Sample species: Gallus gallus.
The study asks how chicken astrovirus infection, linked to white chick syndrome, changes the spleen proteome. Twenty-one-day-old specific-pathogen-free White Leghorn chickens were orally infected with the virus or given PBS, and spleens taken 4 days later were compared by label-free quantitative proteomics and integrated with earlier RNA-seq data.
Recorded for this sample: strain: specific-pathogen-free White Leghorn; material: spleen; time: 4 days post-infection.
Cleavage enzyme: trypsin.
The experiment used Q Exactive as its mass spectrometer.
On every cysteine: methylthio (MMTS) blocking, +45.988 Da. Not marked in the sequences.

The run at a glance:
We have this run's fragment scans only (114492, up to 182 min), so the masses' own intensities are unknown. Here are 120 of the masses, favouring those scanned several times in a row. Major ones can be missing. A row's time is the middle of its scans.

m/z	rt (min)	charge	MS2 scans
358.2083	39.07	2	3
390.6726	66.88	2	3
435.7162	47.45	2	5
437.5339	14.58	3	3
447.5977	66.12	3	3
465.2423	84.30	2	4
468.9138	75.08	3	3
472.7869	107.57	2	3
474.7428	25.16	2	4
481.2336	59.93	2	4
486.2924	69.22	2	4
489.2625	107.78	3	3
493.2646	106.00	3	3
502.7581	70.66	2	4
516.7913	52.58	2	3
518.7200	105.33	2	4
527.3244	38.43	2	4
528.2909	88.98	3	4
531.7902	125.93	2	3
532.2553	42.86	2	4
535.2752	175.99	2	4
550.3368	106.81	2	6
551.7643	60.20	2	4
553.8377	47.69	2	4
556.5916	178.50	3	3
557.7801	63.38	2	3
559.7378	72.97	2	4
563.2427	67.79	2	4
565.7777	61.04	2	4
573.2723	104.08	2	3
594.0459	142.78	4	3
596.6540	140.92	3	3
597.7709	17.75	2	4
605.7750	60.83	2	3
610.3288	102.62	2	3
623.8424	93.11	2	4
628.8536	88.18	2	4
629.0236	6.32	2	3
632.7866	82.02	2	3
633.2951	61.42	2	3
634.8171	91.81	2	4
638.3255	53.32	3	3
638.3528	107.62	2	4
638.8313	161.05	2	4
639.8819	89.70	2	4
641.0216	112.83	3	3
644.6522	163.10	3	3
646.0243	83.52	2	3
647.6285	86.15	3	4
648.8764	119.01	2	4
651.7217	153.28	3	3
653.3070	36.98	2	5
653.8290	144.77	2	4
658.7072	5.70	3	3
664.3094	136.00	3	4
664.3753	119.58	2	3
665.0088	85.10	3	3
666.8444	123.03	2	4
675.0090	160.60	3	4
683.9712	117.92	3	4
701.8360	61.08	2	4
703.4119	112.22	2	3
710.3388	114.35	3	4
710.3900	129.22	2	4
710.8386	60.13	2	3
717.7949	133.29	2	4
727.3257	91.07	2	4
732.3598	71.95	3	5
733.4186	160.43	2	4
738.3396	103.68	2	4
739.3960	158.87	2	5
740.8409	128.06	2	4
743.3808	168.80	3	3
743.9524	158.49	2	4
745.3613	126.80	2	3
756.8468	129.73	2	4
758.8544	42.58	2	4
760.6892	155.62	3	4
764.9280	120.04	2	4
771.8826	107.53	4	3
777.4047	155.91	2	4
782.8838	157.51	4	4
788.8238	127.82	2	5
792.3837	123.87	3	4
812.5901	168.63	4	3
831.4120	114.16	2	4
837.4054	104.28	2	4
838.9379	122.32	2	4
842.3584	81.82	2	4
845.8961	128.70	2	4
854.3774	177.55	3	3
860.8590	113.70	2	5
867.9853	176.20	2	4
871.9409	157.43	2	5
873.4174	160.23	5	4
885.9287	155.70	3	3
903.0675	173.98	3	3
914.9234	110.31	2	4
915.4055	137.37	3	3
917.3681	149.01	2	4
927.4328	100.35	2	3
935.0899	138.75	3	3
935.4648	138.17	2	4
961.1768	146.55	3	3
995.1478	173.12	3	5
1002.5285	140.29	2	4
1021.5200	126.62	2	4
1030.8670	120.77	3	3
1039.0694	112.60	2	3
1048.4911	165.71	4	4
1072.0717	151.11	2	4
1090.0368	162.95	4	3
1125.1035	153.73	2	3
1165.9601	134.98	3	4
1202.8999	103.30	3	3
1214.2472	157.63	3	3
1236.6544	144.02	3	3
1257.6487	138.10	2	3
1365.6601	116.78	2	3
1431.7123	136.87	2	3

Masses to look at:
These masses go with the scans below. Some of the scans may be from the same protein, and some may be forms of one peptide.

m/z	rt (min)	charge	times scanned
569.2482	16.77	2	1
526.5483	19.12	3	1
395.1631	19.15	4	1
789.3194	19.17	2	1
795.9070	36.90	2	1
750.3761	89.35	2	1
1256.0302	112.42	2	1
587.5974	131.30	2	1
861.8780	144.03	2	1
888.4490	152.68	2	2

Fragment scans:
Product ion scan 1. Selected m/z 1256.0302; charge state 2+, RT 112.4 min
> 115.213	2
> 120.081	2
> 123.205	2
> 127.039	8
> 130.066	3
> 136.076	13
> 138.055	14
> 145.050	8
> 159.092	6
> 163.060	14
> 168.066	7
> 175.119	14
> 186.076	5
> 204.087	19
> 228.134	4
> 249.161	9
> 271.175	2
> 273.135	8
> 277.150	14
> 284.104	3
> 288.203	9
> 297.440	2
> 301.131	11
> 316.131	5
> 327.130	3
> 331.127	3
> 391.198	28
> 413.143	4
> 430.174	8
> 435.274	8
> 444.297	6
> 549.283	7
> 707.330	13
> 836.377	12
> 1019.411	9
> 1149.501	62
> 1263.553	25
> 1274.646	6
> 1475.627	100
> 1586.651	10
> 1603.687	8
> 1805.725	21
Likeliest peptide: YLNWESDQPDNPSEENCGVIR
Match confidence: 99%
Source protein: C-type mannose receptor 2 (MRC2, A0A8V0ZTV9)
What each peak is: 136.08 = imm(Y), 159.09 = imm(W), 175.12 = y(1), 228.13 = int. LN, 249.16 = a(2), 271.18 = y(2)-NH3, 273.14 = int. NW-CO, 277.15 = b(2), 288.20 = y(2), 301.13 = int. NW, 316.13 = int. WE, 327.13 = int. PDN, 331.13 = int. SDQ, 391.20 = b(3), 430.17 = int. NWE, 444.30 = y(4), 707.33 = y(6), 836.38 = y(7), 1019.41 = b(8)-NH3, 1149.50 = y(10), 1263.55 = y(11), 1475.63 = y(13), 1586.65 = y(14)-NH3, 1603.69 = y(14), 1805.73 = y(16)

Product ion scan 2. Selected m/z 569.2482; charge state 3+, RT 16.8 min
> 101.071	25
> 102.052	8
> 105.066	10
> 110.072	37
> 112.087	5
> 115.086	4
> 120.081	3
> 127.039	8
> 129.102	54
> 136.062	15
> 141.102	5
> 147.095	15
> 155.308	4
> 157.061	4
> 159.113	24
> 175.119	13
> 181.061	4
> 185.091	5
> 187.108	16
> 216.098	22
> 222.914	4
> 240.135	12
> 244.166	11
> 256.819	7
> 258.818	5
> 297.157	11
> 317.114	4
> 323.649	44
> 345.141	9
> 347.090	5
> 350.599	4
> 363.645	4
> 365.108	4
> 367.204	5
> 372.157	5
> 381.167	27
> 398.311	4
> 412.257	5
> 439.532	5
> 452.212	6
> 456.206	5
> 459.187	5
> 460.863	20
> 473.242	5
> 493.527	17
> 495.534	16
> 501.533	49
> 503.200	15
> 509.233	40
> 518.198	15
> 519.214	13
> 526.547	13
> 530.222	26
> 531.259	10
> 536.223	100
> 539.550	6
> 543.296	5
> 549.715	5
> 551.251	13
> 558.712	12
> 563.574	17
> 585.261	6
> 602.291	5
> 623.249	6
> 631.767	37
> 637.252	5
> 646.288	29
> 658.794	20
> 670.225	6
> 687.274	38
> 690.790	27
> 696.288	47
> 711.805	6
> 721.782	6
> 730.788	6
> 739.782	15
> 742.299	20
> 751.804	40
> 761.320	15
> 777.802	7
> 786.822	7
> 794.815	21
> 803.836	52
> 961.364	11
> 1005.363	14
Likeliest peptide: VSQEKEEDDHGCRK
Match confidence: 99%
Source protein: C-type mannose receptor 2 (MRC2, A0A8V0ZTV9)
What each peak is: 101.07 = imm(Q), 110.07 = imm(H), 112.09 = imm(R-NH3), 129.10 = y(1)-H2O, 159.11 = a(2), 187.11 = b(2), 216.10 = int. SQ, 297.16 = b(3)-H2O, 323.65 = y(5)²⁺, 345.14 = int. SQE, 372.16 = y(6)-H2O²⁺, 381.17 = y(6)²⁺, 452.21 = y(3), 503.20 = y(8)²⁺, 509.23 = y(4), 536.22 = y(13)³⁺, 558.71 = y(9)-H2O²⁺, 563.57 = prec-NH3³⁺, 623.25 = y(10)-NH3²⁺, 631.77 = y(10)²⁺, 646.29 = y(5), 687.27 = y(11)-H2O²⁺, 696.29 = y(11)²⁺, 751.80 = y(12)-NH3²⁺, 761.32 = y(6), 803.84 = y(13)²⁺

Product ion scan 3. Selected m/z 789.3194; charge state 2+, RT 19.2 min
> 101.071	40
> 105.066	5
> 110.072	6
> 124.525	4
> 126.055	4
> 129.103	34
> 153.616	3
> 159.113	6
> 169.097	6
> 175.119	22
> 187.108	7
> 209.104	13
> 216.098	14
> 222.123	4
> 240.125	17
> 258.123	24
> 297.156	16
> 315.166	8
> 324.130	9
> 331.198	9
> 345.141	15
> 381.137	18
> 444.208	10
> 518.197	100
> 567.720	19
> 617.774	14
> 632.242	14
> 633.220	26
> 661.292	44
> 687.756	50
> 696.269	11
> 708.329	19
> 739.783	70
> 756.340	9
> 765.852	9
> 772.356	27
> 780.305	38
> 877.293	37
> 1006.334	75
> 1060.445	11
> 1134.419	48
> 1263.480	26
Compared with scan 2, the neutral mass is about 128.10 Da lighter. Recurring here: that scan's b(2). Shifted by that mass, divided by the ion's charge: that scan's y(4) to 381.14 (y(3) here), y(5) to 518.20 (y(4) here), y(6) to 633.22 (y(5) here), y(10)²⁺ to 567.72 (y(9)²⁺ here), y(11)²⁺ to 632.24 (y(10)²⁺ here).
Likeliest peptide: VSQEKEEDDHGCR
Match confidence: 99%
Source protein: C-type mannose receptor 2 (MRC2, A0A8V0ZTV9)
What each peak is: 101.07 = imm(Q), 110.07 = imm(H), 159.11 = a(2), 169.10 = b(2)-H2O, 175.12 = y(1), 187.11 = b(2), 216.10 = int. SQ, 297.16 = b(3)-H2O, 315.17 = b(3), 345.14 = int. SQE, 381.14 = y(3), 444.21 = b(4), 518.20 = y(4), 567.72 = y(9)²⁺, 632.24 = y(10)²⁺, 633.22 = y(5), 687.76 = y(11)-NH3²⁺, 696.27 = y(11)²⁺, 739.78 = y(12)²⁺, 877.29 = y(7), 1006.33 = y(8), 1060.45 = b(9), 1263.48 = y(10)

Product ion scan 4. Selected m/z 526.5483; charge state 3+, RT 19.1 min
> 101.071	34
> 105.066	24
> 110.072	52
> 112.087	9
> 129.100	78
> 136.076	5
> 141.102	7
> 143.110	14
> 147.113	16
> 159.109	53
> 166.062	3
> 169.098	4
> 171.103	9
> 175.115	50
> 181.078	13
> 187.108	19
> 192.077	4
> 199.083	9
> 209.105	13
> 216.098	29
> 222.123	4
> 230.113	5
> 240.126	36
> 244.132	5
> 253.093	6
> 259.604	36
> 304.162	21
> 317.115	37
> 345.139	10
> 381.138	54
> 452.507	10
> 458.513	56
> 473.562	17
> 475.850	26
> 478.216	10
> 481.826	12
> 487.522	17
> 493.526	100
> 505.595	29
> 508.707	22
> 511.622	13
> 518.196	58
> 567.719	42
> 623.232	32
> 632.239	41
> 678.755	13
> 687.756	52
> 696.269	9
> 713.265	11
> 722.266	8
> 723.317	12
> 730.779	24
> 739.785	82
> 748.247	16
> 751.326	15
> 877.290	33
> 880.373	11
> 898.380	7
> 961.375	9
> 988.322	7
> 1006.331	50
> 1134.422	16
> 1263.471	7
Same neutral mass as scan 3, in a different charge state and at about the same time. The peaks in common include that scan's y(4), y(7), y(8), y(9)²⁺, y(10), y(10)²⁺, y(11)²⁺ and y(12)²⁺.
Likeliest peptide: VSQEKEEDDHGCR
Match confidence: 99%
Source protein: C-type mannose receptor 2 (MRC2, A0A8V0ZTV9)
What each peak is: 101.07 = imm(Q), 110.07 = imm(H), 112.09 = imm(R-NH3), 169.10 = b(2)-H2O, 187.11 = b(2), 216.10 = int. SQ, 253.09 = int. DH, 259.60 = y(4)²⁺, 317.12 = y(5)²⁺, 345.14 = int. SQE, 381.14 = y(3), 493.53 = y(12)³⁺, 518.20 = y(4), 567.72 = y(9)²⁺, 623.23 = y(10)-H2O²⁺, 632.24 = y(10)²⁺, 687.76 = y(11)-NH3²⁺, 696.27 = y(11)²⁺, 730.78 = y(12)-H2O²⁺, 739.79 = y(12)²⁺, 748.25 = y(6), 877.29 = y(7), 988.32 = y(8)-H2O, 1006.33 = y(8), 1134.42 = y(9), 1263.47 = y(10)

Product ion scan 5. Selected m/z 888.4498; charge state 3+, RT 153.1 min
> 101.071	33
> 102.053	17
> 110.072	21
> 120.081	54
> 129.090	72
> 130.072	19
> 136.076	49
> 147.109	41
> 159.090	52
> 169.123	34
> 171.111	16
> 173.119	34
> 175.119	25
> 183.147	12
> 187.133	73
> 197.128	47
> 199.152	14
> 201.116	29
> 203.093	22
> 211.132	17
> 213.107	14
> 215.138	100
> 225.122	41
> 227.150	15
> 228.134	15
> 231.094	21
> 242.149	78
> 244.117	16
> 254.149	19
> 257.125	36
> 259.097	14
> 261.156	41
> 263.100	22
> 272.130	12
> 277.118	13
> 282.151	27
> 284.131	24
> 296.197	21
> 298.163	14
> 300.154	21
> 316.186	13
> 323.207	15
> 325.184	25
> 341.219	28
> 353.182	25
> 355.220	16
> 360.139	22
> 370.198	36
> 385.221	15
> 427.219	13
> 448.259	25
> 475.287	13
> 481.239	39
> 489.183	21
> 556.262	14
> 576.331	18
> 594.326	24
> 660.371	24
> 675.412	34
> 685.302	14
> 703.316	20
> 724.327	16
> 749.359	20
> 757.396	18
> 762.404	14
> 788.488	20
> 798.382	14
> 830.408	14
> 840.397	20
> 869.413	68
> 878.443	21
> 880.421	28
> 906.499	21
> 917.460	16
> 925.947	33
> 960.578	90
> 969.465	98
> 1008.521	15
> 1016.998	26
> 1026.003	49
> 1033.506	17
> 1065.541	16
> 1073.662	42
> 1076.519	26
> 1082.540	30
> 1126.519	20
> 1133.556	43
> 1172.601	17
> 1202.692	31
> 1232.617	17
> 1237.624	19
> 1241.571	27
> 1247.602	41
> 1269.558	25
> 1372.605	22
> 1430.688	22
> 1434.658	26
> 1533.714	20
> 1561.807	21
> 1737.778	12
Likeliest peptide: ELGAQLLSLGSYEEEHFVANTLNK isolated at M+1
Match confidence: 99%
Source protein: C-type mannose receptor 2 (MRC2, A0A8V0ZTV9)
What each peak is: 101.07 = imm(Q), 110.07 = imm(H), 120.08 = imm(F), 136.08 = imm(Y), 215.14 = a(2), 225.12 = b(2)-H2O, 242.15 = int. LGA, 257.13 = int. GAQ, 261.16 = y(2), 300.15 = b(3), 353.18 = b(4)-H2O, 475.29 = y(4), 481.24 = b(5)-H2O, 594.33 = b(6)-H2O, 660.37 = y(6), 869.41 = y(15)²⁺, 906.50 = y(8), 925.95 = y(16)²⁺, 969.47 = y(17)²⁺, 1017.00 = y(18)-H2O²⁺, 1026.00 = y(18)²⁺, 1082.54 = y(19)²⁺, 1172.60 = y(10), 1430.69 = y(12)

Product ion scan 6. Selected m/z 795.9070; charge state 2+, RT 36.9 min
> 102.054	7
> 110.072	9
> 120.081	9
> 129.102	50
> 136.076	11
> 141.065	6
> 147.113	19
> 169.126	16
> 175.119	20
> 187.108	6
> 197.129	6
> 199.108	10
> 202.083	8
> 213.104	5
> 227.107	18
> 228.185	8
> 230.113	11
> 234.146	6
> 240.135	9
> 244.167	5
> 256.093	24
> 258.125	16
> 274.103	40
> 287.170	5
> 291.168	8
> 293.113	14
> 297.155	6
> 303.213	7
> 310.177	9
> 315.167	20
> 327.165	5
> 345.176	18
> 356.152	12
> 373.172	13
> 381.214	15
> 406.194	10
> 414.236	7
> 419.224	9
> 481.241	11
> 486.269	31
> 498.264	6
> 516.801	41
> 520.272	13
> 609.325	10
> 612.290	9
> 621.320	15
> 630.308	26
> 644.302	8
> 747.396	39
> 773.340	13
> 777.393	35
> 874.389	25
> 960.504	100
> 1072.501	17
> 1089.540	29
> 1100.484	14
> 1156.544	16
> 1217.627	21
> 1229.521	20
Likeliest peptide: GTDVKEPEITTQGSK isolated at M+1
Match confidence: 99%
Source protein: C-type mannose receptor 2 (MRC2, A0A8V0ZTV9)
What each peak is: 102.05 = imm(E), 129.10 = y(1)-H2O, 141.07 = b(2)-H2O, 147.11 = y(1), 234.15 = y(2), 256.09 = b(3)-H2O, 274.10 = b(3), 291.17 = y(3), 345.18 = a(4), 373.17 = b(4), 419.22 = y(4), 520.27 = y(5), 609.33 = y(11)²⁺, 621.32 = y(6), 630.31 = b(6), 960.50 = y(9), 1089.54 = y(10), 1217.63 = y(11)

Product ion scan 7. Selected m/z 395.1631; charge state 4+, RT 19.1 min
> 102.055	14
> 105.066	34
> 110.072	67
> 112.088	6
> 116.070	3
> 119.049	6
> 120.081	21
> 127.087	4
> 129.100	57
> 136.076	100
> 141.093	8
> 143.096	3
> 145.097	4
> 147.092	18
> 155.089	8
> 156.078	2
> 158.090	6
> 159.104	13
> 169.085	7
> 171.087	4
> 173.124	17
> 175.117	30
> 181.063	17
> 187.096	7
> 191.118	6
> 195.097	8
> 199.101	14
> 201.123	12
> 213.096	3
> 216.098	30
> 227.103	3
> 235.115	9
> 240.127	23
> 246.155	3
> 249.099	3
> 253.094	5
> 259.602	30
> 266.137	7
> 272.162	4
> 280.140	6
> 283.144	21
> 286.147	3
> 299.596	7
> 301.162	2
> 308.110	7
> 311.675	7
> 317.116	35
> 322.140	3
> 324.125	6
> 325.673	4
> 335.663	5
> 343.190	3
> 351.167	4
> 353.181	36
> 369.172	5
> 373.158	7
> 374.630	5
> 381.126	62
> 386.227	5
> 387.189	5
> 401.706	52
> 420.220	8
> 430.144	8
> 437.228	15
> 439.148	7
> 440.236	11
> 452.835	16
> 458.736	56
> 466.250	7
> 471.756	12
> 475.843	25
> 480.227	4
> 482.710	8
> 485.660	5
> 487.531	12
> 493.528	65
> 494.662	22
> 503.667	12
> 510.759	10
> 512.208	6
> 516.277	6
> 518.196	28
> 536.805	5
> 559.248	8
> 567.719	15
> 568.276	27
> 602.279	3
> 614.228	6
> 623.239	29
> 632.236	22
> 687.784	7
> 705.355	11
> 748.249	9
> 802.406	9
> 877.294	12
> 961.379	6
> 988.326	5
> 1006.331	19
Same neutral mass as scan 4, at another charge and at about the same time. The peaks in common include that scan's y(4)²⁺, y(5)²⁺, y(6), y(7), y(8), y(9)²⁺, y(10)²⁺ and y(12)³⁺.
Likeliest peptide: VSQEKEEDDHGCR
Match confidence: 99%
Source protein: C-type mannose receptor 2 (MRC2, A0A8V0ZTV9)
What each peak is: 102.06 = imm(E), 110.07 = imm(H), 112.09 = imm(R-NH3), 158.09 = y(1)-NH3, 175.12 = y(1), 259.60 = y(4)²⁺, 308.11 = y(5)-H2O²⁺, 317.12 = y(5)²⁺, 374.63 = y(6)²⁺, 387.19 = int. EKE, 430.14 = y(7)-H2O²⁺, 439.15 = y(7)²⁺, 493.53 = y(12)³⁺, 494.66 = y(8)-H2O²⁺, 503.67 = y(8)²⁺, 518.20 = y(4), 567.72 = y(9)²⁺, 623.24 = y(10)-H2O²⁺, 632.24 = y(10)²⁺, 748.25 = y(6), 877.29 = y(7), 988.33 = y(8)-H2O, 1006.33 = y(8)

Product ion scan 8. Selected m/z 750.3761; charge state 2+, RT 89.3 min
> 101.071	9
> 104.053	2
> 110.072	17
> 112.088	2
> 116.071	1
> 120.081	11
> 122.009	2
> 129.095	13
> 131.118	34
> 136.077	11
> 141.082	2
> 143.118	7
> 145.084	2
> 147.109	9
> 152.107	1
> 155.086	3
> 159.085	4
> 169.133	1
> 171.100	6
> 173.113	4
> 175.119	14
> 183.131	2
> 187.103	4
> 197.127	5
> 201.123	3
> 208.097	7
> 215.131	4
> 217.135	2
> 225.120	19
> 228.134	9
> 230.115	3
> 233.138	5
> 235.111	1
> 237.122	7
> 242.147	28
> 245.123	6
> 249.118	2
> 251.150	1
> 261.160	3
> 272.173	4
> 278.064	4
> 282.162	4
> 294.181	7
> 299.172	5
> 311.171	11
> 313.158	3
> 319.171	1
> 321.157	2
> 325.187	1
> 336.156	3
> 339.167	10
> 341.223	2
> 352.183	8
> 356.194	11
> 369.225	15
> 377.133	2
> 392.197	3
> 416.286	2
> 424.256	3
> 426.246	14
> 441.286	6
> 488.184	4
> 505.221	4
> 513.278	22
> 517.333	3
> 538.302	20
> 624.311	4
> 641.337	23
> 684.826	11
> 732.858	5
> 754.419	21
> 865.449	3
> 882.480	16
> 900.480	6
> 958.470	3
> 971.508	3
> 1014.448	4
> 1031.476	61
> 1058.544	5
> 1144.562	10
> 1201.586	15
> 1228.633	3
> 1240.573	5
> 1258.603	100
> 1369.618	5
Likeliest peptide: LQGGICQLQSGPPR
Match confidence: 99%
Source protein: C-type mannose receptor 2 (MRC2, A0A8V0ZTV9)
What each peak is: 101.07 = imm(Q), 112.09 = imm(R-NH3), 175.12 = y(1), 228.13 = int. GGI, 272.17 = y(2), 278.06 = int. CQ, 299.17 = b(3), 339.17 = b(4)-NH3, 356.19 = b(4), 369.23 = y(3), 377.13 = int. GGIC, 426.25 = y(4), 513.28 = y(5), 624.31 = y(6)-NH3, 641.34 = y(6), 684.83 = y(13)-H2O²⁺, 754.42 = y(7), 865.45 = y(8)-NH3, 882.48 = y(8), 1014.45 = y(9)-NH3, 1031.48 = y(9), 1144.56 = y(10), 1201.59 = y(11), 1258.60 = y(12)

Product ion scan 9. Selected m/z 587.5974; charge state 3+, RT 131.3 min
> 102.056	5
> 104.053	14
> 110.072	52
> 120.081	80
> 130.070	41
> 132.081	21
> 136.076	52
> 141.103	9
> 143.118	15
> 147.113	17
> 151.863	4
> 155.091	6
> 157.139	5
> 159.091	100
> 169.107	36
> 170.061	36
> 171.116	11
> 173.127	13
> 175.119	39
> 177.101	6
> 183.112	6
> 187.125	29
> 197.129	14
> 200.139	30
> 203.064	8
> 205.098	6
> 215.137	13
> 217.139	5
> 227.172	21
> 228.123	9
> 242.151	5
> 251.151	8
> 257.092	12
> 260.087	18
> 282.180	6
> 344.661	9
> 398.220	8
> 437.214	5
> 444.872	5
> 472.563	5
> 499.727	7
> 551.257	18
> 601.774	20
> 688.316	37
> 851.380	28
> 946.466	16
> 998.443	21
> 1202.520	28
Likeliest peptide: WSDGLGFFYHNFDR
Match confidence: 99%
Source protein: C-type mannose receptor 2 (MRC2, A0A8V0ZTV9)
What each peak is: 110.07 = imm(H), 120.08 = imm(F), 136.08 = imm(Y), 159.09 = imm(W), 175.12 = y(1), 177.10 = int. GF-CO, 205.10 = int. GF, 260.09 = int. SDG, 344.66 = y(5)²⁺, 437.21 = y(3), 499.73 = y(7)²⁺, 551.26 = y(4), 601.77 = y(9)²⁺, 688.32 = y(5), 851.38 = y(6), 998.44 = y(7)

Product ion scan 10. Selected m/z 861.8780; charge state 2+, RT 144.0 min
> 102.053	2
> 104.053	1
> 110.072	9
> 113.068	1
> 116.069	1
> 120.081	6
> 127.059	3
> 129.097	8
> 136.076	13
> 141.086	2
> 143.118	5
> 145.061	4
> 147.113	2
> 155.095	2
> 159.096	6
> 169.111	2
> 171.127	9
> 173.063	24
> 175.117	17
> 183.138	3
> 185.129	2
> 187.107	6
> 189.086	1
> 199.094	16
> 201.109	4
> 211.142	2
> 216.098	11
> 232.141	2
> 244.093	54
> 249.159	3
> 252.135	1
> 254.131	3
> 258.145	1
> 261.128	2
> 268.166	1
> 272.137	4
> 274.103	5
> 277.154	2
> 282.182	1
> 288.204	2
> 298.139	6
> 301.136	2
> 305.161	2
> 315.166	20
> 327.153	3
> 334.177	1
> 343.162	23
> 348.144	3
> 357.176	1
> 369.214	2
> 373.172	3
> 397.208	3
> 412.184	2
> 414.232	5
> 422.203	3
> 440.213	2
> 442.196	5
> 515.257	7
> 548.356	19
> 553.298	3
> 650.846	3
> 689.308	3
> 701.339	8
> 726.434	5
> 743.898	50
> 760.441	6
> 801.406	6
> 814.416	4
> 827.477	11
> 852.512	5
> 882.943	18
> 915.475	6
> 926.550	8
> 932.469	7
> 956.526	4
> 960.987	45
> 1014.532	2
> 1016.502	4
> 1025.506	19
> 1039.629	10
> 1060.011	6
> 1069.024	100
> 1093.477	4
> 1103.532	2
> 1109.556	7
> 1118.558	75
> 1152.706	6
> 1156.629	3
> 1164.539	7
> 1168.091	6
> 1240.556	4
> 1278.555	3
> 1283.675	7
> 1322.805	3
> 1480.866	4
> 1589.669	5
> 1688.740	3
Likeliest peptide: DSLEDCVTIWGPEGR
Match confidence: 90%
Source protein: C-type mannose receptor 2 (MRC2, A0A8V0ZTV9)
What each peak is: 175.12 = y(1), 232.14 = y(2), 298.14 = b(3)-H2O, 515.26 = y(5), 701.34 = y(6), 814.42 = y(7), 915.48 = y(8), 1014.53 = y(9), 1278.56 = y(11)

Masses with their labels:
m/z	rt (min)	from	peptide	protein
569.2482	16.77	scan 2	VSQEKEEDDHGCRK	MRC2
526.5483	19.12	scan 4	VSQEKEEDDHGCR	MRC2
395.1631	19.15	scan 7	VSQEKEEDDHGCR	MRC2
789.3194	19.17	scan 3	VSQEKEEDDHGCR	MRC2
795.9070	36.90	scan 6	GTDVKEPEITTQGSK isolated at M+1	MRC2
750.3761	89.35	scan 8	LQGGICQLQSGPPR	MRC2
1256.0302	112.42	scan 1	YLNWESDQPDNPSEENCGVIR	MRC2
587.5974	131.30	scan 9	WSDGLGFFYHNFDR	MRC2
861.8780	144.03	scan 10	DSLEDCVTIWGPEGR	MRC2
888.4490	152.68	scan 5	ELGAQLLSLGSYEEEHFVANTLNK isolated at M+1	MRC2

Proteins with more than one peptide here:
- Scans 1, 2, 3, 4, 5, 6, 7, 8, 9 and 10: 8 peptides of C-type mannose receptor 2 (MRC2, A0A8V0ZTV9). These scans cover residues 542-562, 699-713, 733-746, 929-952, 984-997, 1036-1050 and 1462-1475 of its 1703 residues.